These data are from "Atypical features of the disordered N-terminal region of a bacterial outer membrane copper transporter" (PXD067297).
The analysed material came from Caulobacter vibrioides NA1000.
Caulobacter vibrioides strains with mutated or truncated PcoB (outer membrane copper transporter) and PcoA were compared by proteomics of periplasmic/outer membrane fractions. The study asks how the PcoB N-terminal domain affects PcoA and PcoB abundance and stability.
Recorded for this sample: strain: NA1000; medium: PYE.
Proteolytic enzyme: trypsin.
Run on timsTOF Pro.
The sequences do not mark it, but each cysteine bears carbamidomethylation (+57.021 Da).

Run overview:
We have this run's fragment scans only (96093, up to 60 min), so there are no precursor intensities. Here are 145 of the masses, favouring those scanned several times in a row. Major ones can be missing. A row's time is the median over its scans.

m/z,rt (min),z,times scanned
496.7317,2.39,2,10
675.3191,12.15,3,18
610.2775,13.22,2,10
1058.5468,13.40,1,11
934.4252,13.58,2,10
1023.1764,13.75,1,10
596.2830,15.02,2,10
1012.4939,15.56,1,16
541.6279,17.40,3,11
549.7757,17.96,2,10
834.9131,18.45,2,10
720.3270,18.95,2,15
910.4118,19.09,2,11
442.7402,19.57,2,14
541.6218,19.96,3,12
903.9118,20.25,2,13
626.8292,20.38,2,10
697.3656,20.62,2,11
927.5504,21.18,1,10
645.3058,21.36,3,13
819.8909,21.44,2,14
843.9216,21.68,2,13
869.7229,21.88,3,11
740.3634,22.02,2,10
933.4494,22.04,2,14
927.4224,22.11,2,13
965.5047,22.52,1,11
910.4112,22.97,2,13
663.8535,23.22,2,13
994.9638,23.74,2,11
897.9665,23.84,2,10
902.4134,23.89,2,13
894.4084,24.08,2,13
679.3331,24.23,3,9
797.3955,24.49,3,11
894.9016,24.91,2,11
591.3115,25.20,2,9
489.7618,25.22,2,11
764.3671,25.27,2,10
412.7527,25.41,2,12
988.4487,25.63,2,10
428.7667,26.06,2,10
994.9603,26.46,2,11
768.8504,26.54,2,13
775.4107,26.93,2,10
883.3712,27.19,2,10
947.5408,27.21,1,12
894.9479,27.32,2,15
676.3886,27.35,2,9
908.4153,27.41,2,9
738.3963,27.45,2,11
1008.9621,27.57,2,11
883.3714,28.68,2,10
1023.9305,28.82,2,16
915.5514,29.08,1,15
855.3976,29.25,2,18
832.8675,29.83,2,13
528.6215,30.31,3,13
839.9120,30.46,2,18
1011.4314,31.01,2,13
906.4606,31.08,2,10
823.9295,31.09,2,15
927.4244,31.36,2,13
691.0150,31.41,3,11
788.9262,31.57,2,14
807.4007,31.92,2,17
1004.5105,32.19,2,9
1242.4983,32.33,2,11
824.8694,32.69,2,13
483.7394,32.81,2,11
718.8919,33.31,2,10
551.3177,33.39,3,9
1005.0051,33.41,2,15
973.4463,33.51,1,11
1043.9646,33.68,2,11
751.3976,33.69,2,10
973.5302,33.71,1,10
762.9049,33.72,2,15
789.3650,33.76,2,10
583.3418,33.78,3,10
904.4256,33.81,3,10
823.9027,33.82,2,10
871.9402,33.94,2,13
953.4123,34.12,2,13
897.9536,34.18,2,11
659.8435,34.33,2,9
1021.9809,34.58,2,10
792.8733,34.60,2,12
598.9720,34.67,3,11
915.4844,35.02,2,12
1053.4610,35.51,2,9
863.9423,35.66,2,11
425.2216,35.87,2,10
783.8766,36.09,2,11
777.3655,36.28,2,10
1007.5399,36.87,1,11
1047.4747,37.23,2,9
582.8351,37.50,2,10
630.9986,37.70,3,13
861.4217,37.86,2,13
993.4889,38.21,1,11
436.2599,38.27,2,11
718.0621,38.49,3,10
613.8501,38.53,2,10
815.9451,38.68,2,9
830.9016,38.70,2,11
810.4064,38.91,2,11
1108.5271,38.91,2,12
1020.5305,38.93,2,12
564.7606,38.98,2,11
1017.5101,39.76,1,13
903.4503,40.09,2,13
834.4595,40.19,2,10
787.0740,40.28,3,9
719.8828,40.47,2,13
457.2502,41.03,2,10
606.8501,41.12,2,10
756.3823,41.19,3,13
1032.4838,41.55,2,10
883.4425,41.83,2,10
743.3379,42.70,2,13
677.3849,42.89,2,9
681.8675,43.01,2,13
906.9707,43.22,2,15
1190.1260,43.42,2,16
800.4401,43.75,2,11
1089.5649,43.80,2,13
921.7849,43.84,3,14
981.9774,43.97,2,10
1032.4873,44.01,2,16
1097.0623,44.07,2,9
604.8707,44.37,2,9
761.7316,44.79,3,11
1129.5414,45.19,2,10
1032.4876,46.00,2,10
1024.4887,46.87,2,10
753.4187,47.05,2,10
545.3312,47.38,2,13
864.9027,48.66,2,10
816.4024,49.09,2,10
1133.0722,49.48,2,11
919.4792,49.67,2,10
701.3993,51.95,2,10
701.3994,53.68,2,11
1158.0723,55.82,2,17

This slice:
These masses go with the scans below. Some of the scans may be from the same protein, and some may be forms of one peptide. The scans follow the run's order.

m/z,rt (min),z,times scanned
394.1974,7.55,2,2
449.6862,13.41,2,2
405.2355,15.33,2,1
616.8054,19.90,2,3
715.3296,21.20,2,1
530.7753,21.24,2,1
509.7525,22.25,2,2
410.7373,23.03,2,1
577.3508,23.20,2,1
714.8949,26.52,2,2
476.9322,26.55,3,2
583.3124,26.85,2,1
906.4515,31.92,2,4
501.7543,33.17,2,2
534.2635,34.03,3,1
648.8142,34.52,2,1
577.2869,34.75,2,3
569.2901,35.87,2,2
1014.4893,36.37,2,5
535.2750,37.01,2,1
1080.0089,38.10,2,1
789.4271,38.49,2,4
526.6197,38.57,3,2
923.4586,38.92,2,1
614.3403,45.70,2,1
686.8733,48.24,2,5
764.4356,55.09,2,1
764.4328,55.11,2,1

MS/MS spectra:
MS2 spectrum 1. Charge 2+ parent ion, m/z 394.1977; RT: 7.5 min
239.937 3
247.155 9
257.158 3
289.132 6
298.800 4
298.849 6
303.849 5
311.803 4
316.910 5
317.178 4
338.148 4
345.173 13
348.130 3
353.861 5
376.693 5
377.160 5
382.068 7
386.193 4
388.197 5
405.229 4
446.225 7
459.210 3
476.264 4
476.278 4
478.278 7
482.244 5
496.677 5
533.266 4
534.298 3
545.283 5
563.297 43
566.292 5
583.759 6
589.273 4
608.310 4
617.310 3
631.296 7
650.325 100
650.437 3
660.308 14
Candidates, best first:
* HSSAVMR (confidence 99%)
Assigned peaks: y3+ = 405.229, y4+ = 476.264, y5+ = 563.297, y6+ = 650.325, b5+ = 482.244, y2-NH3+ = 289.132, y3-NH3+ = 388.197, y5-H2O+ = 545.283

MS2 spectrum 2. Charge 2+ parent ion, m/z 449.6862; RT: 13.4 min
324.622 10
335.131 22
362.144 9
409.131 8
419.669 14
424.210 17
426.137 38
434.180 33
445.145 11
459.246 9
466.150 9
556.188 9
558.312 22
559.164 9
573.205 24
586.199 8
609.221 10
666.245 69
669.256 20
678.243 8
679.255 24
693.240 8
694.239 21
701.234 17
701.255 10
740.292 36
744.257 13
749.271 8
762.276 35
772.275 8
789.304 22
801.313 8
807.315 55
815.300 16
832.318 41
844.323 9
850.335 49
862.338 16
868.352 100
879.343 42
Candidates, best first: none found

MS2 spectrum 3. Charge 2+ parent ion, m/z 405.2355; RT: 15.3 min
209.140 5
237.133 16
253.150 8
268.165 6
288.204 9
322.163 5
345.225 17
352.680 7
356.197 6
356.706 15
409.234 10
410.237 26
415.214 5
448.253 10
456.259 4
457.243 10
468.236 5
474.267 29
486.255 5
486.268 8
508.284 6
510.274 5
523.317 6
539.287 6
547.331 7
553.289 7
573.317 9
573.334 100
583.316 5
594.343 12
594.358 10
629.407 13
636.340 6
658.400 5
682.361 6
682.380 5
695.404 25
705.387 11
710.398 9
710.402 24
Candidates, best first:
* VHVEGLR (confidence 99%)
Assigned peaks: y2+ = 288.204, y3+ = 345.225, y4+ = 474.267, y5+ = 573.334, y6+ = 710.398, b2+ = 237.133, y4-H2O+ = 456.259, y4-NH3+ = 457.243, a2+ = 209.140

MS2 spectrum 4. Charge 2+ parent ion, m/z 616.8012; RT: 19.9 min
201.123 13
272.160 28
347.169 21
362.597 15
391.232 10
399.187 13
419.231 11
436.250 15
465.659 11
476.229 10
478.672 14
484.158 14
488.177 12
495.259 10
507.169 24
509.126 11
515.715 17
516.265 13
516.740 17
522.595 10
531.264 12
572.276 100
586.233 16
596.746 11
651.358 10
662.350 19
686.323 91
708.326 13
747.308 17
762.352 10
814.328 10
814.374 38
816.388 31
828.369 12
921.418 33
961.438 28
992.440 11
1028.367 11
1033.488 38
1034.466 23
Candidates, best first:
* TVAFQNPDGQR (confidence 99%)
Assigned peaks: y5+ = 572.276, y6+ = 686.323, y7+ = 814.374, y8+ = 961.438, y9++ = 516.740, b2+ = 201.123, b3+ = 272.160, b4+ = 419.231, y7-NH3++ = 399.187, a4+ = 391.232, int. AFQ = 347.169

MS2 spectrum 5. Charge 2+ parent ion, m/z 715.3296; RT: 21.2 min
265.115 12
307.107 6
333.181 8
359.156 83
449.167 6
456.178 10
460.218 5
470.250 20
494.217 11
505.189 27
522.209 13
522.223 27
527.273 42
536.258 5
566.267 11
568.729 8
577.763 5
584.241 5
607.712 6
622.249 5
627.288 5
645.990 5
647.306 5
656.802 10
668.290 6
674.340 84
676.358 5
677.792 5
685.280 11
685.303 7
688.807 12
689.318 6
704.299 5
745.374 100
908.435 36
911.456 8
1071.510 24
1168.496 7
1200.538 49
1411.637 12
Candidates, best first:
* TQEYYAFGHASR (confidence 99%)
Assigned peaks: y4+ = 470.250, y5+ = 527.273, y6+ = 674.340, y7+ = 745.374, y8+ = 908.435, y9+ = 1071.510, y9++ = 536.258, y10+ = 1200.538, b3+ = 359.156, b4+ = 522.223, b5+ = 685.280, b10+ = 1168.496, b4-NH3+ = 505.189, int. EYY = 456.178, int. QEYY = 584.241

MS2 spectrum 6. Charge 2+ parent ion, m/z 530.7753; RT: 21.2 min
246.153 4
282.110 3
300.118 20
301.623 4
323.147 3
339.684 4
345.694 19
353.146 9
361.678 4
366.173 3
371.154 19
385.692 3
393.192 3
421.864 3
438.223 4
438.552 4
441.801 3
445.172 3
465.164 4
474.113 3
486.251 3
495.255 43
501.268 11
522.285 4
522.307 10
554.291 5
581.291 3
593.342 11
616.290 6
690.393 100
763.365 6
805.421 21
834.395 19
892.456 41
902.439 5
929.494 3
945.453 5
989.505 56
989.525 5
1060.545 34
Candidates, best first:
* APSDPALYAR (confidence 99%)
Assigned peaks: y2+ = 246.153, y4+ = 522.307, y5+ = 593.342, y6+ = 690.393, y6++ = 345.694, y7+ = 805.421, y8+ = 892.456, y9+ = 989.505, y9++ = 495.255, b4+ = 371.154, y8-NH3++ = 438.223, y9-H2O++ = 486.251, b4-H2O+ = 353.146, p+ = 1060.545, int. PSD-H2O = 282.110, int. PSD = 300.118, int. PSDPAL = 581.291

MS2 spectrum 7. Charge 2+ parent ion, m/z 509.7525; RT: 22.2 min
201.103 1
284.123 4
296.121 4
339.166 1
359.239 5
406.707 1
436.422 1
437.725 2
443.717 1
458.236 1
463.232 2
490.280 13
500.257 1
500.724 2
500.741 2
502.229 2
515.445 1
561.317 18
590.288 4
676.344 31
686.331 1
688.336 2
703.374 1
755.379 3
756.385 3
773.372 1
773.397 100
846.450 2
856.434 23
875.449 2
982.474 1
Candidates, best first:
* GSTPDAMLAR (confidence 99%)
Assigned peaks: y3+ = 359.239, y4+ = 490.280, y5+ = 561.317, y6+ = 676.344, y7+ = 773.397, y8++ = 437.725, y7-H2O+ = 755.379, y8-H2O+ = 856.434, int. PDA = 284.123

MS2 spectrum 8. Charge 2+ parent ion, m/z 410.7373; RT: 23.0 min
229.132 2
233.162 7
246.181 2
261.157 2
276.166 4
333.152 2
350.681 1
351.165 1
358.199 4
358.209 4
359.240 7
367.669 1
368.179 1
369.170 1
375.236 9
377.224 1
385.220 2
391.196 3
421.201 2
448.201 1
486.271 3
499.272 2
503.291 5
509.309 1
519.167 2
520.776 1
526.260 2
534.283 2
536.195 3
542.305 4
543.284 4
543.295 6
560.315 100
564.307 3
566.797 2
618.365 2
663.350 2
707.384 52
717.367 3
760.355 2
Candidates, best first:
* LFGQVTR (confidence 99%)
Assigned peaks: y2+ = 276.166, y3+ = 375.236, y4+ = 503.291, y5+ = 560.315, y6+ = 707.384, b2+ = 261.157, y3-NH3+ = 358.209, y4-NH3+ = 486.271, y5-H2O+ = 542.305, y5-NH3+ = 543.284, a2+ = 233.162

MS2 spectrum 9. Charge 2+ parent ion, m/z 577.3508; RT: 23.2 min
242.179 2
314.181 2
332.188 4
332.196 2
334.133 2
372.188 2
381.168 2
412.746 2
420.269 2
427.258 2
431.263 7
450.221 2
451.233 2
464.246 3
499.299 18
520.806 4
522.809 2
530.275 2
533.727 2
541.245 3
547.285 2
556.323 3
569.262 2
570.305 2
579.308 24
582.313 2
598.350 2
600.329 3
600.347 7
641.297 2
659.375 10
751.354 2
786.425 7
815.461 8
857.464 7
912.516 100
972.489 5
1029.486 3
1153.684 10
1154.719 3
Candidates, best first:
* LKPGVLDVQGK (confidence 99%)
Assigned peaks: y3+ = 332.196, y4+ = 431.263, y6+ = 659.375, y8+ = 815.461, y9+ = 912.516, y10++ = 520.806, y3-H2O+ = 314.181, int. VLDV = 427.258

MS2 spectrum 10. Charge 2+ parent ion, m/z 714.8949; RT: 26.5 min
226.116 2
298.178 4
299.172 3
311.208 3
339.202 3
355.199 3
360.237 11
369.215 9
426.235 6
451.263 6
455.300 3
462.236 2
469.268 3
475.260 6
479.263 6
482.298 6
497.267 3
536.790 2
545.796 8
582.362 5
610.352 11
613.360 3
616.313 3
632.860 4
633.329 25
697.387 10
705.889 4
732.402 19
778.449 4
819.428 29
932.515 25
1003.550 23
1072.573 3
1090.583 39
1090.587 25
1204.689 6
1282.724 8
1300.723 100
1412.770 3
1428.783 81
Candidates, best first:
* GAPISALSVSADGKR (confidence 99%)
Assigned peaks: y3+ = 360.237, y4+ = 475.260, y6+ = 633.329, y7+ = 732.402, y8+ = 819.428, y9+ = 932.515, y10+ = 1003.550, y11+ = 1090.587, y11++ = 545.796, y13+ = 1300.723, b3+ = 226.116, b4+ = 339.202, b5+ = 426.235, b6+ = 497.267, b7+ = 610.352, b8+ = 697.387, y6-NH3+ = 616.313, y11-H2O+ = 1072.573, y11-H2O++ = 536.790, y13-H2O+ = 1282.724, b6-H2O+ = 479.263, b9-H2O+ = 778.449, a4+ = 311.208, a7+ = 582.362, p-H2O++ = 705.889, p+ = 1428.783, int. PIS = 298.178, int. APIS = 369.215, int. PISAL = 482.298

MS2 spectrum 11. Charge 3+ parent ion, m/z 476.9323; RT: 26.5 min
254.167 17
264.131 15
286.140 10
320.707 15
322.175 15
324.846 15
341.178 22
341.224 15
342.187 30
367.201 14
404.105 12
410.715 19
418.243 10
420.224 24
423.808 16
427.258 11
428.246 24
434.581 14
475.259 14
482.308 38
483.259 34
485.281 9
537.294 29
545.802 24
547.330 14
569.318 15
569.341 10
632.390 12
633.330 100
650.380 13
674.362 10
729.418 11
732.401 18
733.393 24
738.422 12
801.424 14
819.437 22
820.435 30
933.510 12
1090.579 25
Same neutral mass as scan 10, in a different charge state and at about the same time. Recurring here: that scan's y4+, y6+, y7+, y8+, y11+ and y11++.
Candidates, best first:
* GAPISALSVSADGKR (confidence 90%)
Assigned peaks: y4+ = 475.259, y6+ = 633.330, y7+ = 732.401, y8+ = 819.437, y11+ = 1090.579, y11++ = 545.802, y8-H2O+ = 801.424

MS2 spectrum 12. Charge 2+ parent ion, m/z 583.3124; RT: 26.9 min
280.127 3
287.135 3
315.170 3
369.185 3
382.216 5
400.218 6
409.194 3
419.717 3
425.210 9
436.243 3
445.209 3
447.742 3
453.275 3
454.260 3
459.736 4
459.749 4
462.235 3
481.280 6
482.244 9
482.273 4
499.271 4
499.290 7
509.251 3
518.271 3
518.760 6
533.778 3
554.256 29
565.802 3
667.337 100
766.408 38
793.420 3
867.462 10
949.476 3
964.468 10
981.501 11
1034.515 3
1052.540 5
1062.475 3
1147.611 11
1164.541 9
Candidates, best first:
* LANTVIESYR (confidence 99%)
Assigned peaks: y3+ = 425.210, y4+ = 554.256, y5+ = 667.337, y6+ = 766.408, y7+ = 867.462, y8+ = 981.501, y9+ = 1052.540, b4+ = 400.218, b5+ = 499.290, y8-NH3+ = 964.468, y8-H2O++ = 482.244, y9-H2O+ = 1034.515, b5-H2O+ = 481.280, int. ANT = 287.135

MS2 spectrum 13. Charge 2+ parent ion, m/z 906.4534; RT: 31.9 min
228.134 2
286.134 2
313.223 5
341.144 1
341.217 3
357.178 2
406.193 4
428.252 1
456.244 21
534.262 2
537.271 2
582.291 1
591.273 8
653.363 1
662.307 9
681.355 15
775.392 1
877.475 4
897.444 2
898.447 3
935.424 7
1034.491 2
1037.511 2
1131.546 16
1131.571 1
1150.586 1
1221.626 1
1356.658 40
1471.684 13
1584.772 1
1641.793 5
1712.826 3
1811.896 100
Candidates, best first:
* VAGIDPQPVCIAGQDSGK (confidence 99%)
Assigned peaks: y4+ = 406.193, y6+ = 591.273, y7+ = 662.307, y8+ = 775.392, y9+ = 935.424, y10+ = 1034.491, y11+ = 1131.546, y13+ = 1356.658, y14+ = 1471.684, y15+ = 1584.772, y16+ = 1641.793, y17+ = 1712.826, b3+ = 228.134, b4+ = 341.217, b5+ = 456.244, b7+ = 681.355, b9+ = 877.475, b10+ = 1037.511, b11+ = 1150.586, b12+ = 1221.626, a4+ = 313.223, a5+ = 428.252, a7+ = 653.363, p-H2O++ = 897.444, p+ = 1811.896, int. DPQ = 341.144, int. AGID = 357.178

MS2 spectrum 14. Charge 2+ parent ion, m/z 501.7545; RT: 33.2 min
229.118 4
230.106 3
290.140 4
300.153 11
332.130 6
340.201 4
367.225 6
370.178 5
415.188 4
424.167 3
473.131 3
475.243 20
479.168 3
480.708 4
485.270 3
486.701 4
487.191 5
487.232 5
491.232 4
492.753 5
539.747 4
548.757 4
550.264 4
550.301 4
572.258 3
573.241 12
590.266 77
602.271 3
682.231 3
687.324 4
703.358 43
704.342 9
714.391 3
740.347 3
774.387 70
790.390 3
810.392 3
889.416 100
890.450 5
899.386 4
Candidates, best first:
* IDALDWNR (confidence 99%)
Assigned peaks: y3+ = 475.243, y4+ = 590.266, y5+ = 703.358, y6+ = 774.387, y7+ = 889.416, b2+ = 229.118, b3+ = 300.153, y4-H2O+ = 572.258, y4-NH3+ = 573.241, p-H2O++ = 492.753

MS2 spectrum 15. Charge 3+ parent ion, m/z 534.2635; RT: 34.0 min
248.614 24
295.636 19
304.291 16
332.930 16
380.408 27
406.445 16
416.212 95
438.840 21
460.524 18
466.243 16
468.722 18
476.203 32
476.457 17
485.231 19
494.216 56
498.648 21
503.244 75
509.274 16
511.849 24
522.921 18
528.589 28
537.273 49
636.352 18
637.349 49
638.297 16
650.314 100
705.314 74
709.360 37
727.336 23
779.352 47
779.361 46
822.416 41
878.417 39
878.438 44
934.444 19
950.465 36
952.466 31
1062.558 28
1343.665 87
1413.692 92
Candidates, best first:
* WAGSHIAVEFSPDGK (confidence 99%)
Assigned peaks: y4+ = 416.212, y5+ = 503.244, y6+ = 650.314, y7+ = 779.361, y8+ = 878.417, y10+ = 1062.558, y13+ = 1343.665, b8+ = 822.416, y5-H2O+ = 485.231, p-NH3+++ = 528.589

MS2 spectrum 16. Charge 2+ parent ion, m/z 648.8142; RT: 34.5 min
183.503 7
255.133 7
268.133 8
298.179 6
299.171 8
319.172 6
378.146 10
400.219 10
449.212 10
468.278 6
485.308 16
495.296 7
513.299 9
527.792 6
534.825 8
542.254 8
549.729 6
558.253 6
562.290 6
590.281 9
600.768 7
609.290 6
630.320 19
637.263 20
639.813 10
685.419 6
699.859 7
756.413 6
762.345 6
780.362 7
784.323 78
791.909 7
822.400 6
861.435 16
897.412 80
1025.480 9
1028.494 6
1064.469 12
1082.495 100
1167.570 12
Candidates, best first:
* TLGQLFCDGSAK (confidence 90%)
Assigned peaks: y6+ = 637.263, y7+ = 784.323, y8+ = 897.412, y8++ = 449.212, y9+ = 1025.480, y10+ = 1082.495, b4+ = 400.219, b5+ = 513.299, y10-H2O+ = 1064.469, b5-H2O+ = 495.296, a5+ = 485.308, p-H2O++ = 639.813, int. LGQ = 299.171

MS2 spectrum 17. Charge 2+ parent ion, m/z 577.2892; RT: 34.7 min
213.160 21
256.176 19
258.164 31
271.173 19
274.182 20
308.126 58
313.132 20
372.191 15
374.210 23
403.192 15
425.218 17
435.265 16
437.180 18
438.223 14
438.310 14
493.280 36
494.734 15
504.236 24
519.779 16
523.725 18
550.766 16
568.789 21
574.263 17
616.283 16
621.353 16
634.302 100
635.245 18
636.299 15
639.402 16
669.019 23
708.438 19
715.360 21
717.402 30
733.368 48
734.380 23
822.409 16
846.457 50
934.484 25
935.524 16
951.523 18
Candidates, best first:
* AM(ox)FALGDGTVR (confidence 60%)
* none of these (confidence 40%)
Assigned peaks: y2+ = 274.182, y7+ = 717.402, b4+ = 437.180, y2-H2O+ = 256.176

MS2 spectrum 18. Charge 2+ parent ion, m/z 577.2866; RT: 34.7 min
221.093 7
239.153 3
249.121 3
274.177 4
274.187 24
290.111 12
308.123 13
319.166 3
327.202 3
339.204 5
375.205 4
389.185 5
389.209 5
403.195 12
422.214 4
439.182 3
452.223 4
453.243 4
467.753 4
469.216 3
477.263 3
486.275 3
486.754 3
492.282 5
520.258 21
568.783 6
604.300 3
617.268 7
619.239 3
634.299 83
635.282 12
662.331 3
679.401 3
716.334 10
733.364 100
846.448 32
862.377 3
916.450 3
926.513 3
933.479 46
Candidates, best first:
* AM(ox)FALGDGTVR (confidence 60%)
* none of these (confidence 40%)
Assigned peaks: y2+ = 274.187, y6+ = 604.300, b9-H2O+ = 862.377, p-NH3++ = 568.783

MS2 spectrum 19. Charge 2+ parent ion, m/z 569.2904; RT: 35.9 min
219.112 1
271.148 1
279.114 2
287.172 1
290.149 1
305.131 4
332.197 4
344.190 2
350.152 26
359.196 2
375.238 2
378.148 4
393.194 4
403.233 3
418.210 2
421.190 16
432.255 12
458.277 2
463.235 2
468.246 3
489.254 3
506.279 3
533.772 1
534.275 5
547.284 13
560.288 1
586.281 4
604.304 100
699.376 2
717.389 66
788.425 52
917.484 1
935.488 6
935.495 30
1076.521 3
Candidates, best first:
* AMFALGDGTVR (confidence 99%)
Assigned peaks: y3+ = 375.238, y4+ = 432.255, y5+ = 547.284, y6+ = 604.304, y7+ = 717.389, y7++ = 359.196, y8+ = 788.425, y9+ = 935.495, y9++ = 468.246, y10++ = 533.772, b3+ = 350.152, b4+ = 421.190, b5+ = 534.275, y7-H2O+ = 699.376, y9-H2O+ = 917.484, a4+ = 393.194, a5+ = 506.279, p-H2O++ = 560.288, int. FA = 219.112, int. MF = 279.114, int. FAL = 332.197, int. MFAL = 463.235

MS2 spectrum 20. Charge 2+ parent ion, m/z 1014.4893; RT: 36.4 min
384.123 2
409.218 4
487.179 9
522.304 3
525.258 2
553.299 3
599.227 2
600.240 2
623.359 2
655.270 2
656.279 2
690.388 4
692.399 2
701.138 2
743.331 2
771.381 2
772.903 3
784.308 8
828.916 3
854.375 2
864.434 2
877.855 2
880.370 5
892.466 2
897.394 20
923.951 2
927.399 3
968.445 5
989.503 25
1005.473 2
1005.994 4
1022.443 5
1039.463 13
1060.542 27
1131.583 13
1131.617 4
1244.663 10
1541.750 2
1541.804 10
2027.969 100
Compared with scan 6, this peptide measures about 967.43 Da heavier. The peaks in common include scan 6's y4+, y6+, y8+ and y9+.
Candidates, best first:
* NADADPAEIAAPSDPALYAR (confidence 99%)
Assigned peaks: y3+ = 409.218, y4+ = 522.304, y6+ = 690.388, y8+ = 892.466, y9+ = 989.503, y10+ = 1060.542, y11+ = 1131.583, y12+ = 1244.663, y15+ = 1541.804, y16++ = 828.916, y17++ = 864.434, b5+ = 487.179, b7+ = 655.270, b8+ = 784.308, b9+ = 897.394, b10+ = 968.445, b11+ = 1039.463, b9-NH3+ = 880.370, b11-NH3+ = 1022.443, p-H2O++ = 1005.473, p+ = 2027.969, int. PAEIAA = 553.299

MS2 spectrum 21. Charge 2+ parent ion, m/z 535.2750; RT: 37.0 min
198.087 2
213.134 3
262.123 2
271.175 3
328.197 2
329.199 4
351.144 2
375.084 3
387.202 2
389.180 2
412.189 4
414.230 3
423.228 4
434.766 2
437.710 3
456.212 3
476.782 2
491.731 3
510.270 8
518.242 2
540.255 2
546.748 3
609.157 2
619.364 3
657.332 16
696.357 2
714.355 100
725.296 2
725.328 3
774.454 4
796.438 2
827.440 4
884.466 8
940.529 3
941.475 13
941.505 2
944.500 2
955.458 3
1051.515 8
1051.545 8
Candidates, best first:
* GAGGLGFSFTR (confidence 99%)
Assigned peaks: y3+ = 423.228, y4+ = 510.270, y5+ = 657.332, y6+ = 714.355, y7+ = 827.440, y7++ = 414.230, y8+ = 884.466, y9+ = 941.475, y6-H2O+ = 696.357

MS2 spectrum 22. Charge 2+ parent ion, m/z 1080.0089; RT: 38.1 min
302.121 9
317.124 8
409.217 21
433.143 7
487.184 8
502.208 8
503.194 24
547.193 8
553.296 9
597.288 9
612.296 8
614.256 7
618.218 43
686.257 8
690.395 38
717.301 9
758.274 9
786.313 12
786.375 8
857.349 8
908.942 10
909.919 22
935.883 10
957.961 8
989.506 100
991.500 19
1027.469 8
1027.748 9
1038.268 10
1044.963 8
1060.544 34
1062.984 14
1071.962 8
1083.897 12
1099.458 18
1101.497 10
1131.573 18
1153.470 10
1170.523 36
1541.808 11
Relative to scan 20, this peptide measures about 131.04 Da heavier. The peaks in common include that scan's y3+, y6+, y9+, y10+, y11+ and y15+. Shifted by that mass: scan 20's b5+ to 618.218 (b6+ here), b7+ to 786.313 (b8+ here), b11+ to 1170.523 (b12+ here).
Candidates, best first:
* MNADADPAEIAAPSDPALYAR (confidence 90%)
Assigned peaks: y3+ = 409.217, y6+ = 690.395, y9+ = 989.506, y10+ = 1060.544, y11+ = 1131.573, y15+ = 1541.808, b3+ = 317.124, b5+ = 503.194, b6+ = 618.218, b8+ = 786.313, b11+ = 1099.458, b12+ = 1170.523, b12-NH3+ = 1153.470, int. PAEIAA = 553.296

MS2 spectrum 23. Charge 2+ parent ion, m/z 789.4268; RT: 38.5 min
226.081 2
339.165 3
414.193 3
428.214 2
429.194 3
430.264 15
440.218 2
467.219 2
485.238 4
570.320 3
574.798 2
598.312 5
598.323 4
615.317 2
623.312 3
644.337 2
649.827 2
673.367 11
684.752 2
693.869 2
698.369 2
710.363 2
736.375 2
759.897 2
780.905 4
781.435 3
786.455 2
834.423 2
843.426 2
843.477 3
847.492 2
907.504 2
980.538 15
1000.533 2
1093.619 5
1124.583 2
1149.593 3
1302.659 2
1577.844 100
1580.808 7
Candidates, best first:
* AVENALHGLGWPSVK (confidence 99%)
Assigned peaks: y4+ = 430.264, y6+ = 673.367, y7+ = 786.455, y8+ = 843.477, y9+ = 980.538, y10+ = 1093.619, b5+ = 485.238, b6+ = 598.323, b11++ = 574.798, p+ = 1577.844, int. ENAL = 428.214

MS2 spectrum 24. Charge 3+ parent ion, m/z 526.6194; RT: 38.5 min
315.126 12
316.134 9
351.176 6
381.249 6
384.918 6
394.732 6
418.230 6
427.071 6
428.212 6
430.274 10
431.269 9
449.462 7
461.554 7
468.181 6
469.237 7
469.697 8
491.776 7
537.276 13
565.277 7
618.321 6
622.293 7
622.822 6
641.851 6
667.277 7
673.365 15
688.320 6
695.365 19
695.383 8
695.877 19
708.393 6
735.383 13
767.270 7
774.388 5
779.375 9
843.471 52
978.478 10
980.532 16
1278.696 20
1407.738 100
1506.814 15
Same neutral mass as scan 23, at another charge and at about the same time. Shared peaks include scan 23's y6+, y8+ and y9+.
Candidates, best first:
* AVENALHGLGWPSVK (confidence 99%)
Assigned peaks: y6+ = 673.365, y8+ = 843.471, y9+ = 980.532, y12+ = 1278.696, y13+ = 1407.738, y14+ = 1506.814, b7+ = 735.383, y13-H2O++ = 695.365, b8-H2O+ = 774.388, int. ENAL = 428.212

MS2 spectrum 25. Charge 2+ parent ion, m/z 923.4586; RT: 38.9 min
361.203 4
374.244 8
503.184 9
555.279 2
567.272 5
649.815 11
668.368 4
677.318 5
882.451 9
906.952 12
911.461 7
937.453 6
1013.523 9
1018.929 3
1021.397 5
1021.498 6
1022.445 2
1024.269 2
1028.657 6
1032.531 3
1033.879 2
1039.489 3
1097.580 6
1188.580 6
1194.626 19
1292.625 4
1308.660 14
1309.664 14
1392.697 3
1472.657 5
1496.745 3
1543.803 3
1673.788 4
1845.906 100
Candidates, best first:
* FLISSMQENQLHGWR (confidence 90%)
Assigned peaks: y2+ = 361.203, y4+ = 555.279, y5+ = 668.368, y8+ = 1039.489, y10++ = 649.815, y12+ = 1472.657, b3+ = 374.244, y8-H2O+ = 1021.498, p+ = 1845.906

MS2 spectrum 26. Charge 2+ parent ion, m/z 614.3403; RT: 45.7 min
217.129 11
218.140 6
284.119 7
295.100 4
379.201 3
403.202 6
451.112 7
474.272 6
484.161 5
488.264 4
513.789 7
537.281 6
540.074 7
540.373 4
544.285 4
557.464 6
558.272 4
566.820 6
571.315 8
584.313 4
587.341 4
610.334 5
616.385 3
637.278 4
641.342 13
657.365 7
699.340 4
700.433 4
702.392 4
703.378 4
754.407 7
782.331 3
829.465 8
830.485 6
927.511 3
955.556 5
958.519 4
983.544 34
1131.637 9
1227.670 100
Candidates, best first:
* PFGPELLGLER (confidence 99%)
Assigned peaks: y4+ = 474.272, y5+ = 587.341, y6+ = 700.433, y7+ = 829.465, y9+ = 983.544, b6+ = 641.342, b7+ = 754.407, a2+ = 217.129, p+ = 1227.670

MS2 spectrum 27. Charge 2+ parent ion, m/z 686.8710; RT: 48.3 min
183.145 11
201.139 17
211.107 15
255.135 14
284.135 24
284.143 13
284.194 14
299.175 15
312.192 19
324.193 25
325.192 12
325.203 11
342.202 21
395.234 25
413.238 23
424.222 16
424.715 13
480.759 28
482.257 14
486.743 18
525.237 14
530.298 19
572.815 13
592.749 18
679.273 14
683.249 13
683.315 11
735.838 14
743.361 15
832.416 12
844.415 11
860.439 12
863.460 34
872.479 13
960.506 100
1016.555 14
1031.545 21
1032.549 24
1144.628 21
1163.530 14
Candidates, best first:
* EVLAPWFVAANR (confidence 90%)
Assigned peaks: y5+ = 530.298, y7+ = 863.460, y8+ = 960.506, y8++ = 480.759, y9+ = 1031.545, y10+ = 1144.628, y10++ = 572.815, b3+ = 342.202, b4+ = 413.238, b2-H2O+ = 211.107, b3-H2O+ = 324.193, b4-H2O+ = 395.234, y9+ 13C = 1032.549

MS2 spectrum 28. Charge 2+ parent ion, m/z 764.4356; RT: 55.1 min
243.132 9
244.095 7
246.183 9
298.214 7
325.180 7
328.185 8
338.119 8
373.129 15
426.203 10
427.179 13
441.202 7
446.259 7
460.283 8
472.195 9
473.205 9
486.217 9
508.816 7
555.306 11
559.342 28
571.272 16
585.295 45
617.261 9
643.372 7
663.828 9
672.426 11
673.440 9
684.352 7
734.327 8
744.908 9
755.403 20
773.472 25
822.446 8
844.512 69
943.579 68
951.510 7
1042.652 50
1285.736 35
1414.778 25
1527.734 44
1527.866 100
Candidates, best first:
* IEGGEVVATLIAEVK (confidence 99%)
Assigned peaks: y2+ = 246.183, y4+ = 446.259, y5+ = 559.342, y6+ = 672.426, y7+ = 773.472, y8+ = 844.512, y9+ = 943.579, y10+ = 1042.652, y13+ = 1285.736, y13++ = 643.372, y14+ = 1414.778, b2+ = 243.132, b5+ = 486.217, b6+ = 585.295, b7+ = 684.352, b8+ = 755.403, b10-H2O+ = 951.510, p+ = 1527.866, int. LIA = 298.214, int. EVV = 328.185

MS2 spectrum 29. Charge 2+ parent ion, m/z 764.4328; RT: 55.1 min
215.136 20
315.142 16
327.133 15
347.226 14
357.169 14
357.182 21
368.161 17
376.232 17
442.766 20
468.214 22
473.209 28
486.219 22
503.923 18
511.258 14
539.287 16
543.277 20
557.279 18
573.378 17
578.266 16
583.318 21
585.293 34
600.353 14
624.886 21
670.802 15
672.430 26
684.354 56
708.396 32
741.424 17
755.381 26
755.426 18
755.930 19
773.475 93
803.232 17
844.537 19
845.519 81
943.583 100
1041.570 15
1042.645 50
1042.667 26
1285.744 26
Same precursor as scan 28 and at about the same time. The peaks in common include scan 28's b5+, b6+, b7+, y6+, y7+, y9+, y10+ and y13+.
Candidates, best first:
* IEGGEVVATLIAEVK (confidence 99%)
Assigned peaks: y6+ = 672.430, y7+ = 773.475, y9+ = 943.583, y10+ = 1042.645, y13+ = 1285.744, b4+ = 357.182, b5+ = 486.219, b6+ = 585.293, b7+ = 684.354, b8+ = 755.381, b5-H2O+ = 468.214, a2+ = 215.136, p-H2O++ = 755.426, p-NH3++ = 755.930

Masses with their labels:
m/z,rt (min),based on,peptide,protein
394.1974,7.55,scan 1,HSSAVMR,flaF
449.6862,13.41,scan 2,unassigned,-
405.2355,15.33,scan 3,VHVEGLR,rnhB
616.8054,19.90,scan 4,TVAFQNPDGQR,Glucosylceramidase (A0A0H3C8X1)
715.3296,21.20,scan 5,TQEYYAFGHASR,Glucosylceramidase (A0A0H3C8X1)
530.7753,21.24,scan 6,APSDPALYAR,Inner membrane protein (A0A0H3C2N3)
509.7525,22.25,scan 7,GSTPDAMLAR,Inner membrane protein (A0A0H3C2N3)
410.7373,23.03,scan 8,LFGQVTR,flaF
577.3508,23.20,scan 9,LKPGVLDVQGK,purS
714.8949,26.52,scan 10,GAPISALSVSADGKR,Vegetatible incompatibility protein HET-E-1 (A0A0H3C517)
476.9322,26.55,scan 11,GAPISALSVSADGKR,Vegetatible incompatibility protein HET-E-1 (A0A0H3C517)
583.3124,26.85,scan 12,LANTVIESYR,purS
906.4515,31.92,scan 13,VAGIDPQPVCIAGQDSGK,Vegetatible incompatibility protein HET-E-1 (A0A0H3C517)
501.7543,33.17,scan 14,IDALDWNR,flaF
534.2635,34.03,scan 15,WAGSHIAVEFSPDGK,Vegetatible incompatibility protein HET-E-1 (A0A0H3C517)
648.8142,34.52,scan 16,TLGQLFCDGSAK,NAD(FAD)-utilizing dehydrogenase (A0A0H3C7P9)
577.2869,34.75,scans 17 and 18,AM(ox)FALGDGTVR (uncertain),"Vegetatible incompatibility protein HET-E-1 (A0A0H3C517), if the peptide is right"
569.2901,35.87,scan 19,AMFALGDGTVR,Vegetatible incompatibility protein HET-E-1 (A0A0H3C517)
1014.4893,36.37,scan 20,NADADPAEIAAPSDPALYAR,Inner membrane protein (A0A0H3C2N3)
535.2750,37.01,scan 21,GAGGLGFSFTR,Glucosylceramidase (A0A0H3C8X1)
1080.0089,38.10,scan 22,MNADADPAEIAAPSDPALYAR,Inner membrane protein (A0A0H3C2N3)
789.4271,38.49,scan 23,AVENALHGLGWPSVK,purS
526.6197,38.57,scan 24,AVENALHGLGWPSVK,purS
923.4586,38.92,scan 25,FLISSMQENQLHGWR,Vegetatible incompatibility protein HET-E-1 (A0A0H3C517)
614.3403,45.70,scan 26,PFGPELLGLER,Inner membrane protein (A0A0H3C2N3)
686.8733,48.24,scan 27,EVLAPWFVAANR,Inner membrane protein (A0A0H3C2N3)
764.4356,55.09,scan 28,IEGGEVVATLIAEVK,Vegetatible incompatibility protein HET-E-1 (A0A0H3C517)
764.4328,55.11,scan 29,IEGGEVVATLIAEVK,Vegetatible incompatibility protein HET-E-1 (A0A0H3C517)

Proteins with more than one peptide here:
- Scans 1, 8 and 14: 3 peptides of Protein FlaF (flaF, P21295). These scans cover residues 5-11, 28-35 and 70-76 of its 102 residues.
- Scans 4, 5 and 21: 3 peptides of Glucosylceramidase (CCNA_01833, A0A0H3C8X1). These scans cover residues 104-114, 391-402 and 422-432 of its 469 residues.
- Scans 6, 7, 20, 22, 26 and 27: 6 peptides of Inner membrane protein (CCNA_00072, A0A0H3C2N3). These scans cover residues 1-21, 140-150, 221-230 and 256-267 of its 298 residues.
- Scans 9, 12, 23 and 24: 3 peptides of Phosphoribosylformylglycinamidine synthase subunit PurS (purS, A0A0H3CCH0). These scans cover residues 9-34 and 66-75 of its 79 residues.
- Scans 10, 11, 13, 15, 19, 25, 28 and 29: 6 peptides of Vegetatible incompatibility protein HET-E-1 (CCNA_00326, A0A0H3C517). These scans cover residues 20-30, 77-91, 172-201, 267-284 and 303-317 of its 343 residues. Scans 17 and 18 may belong here too.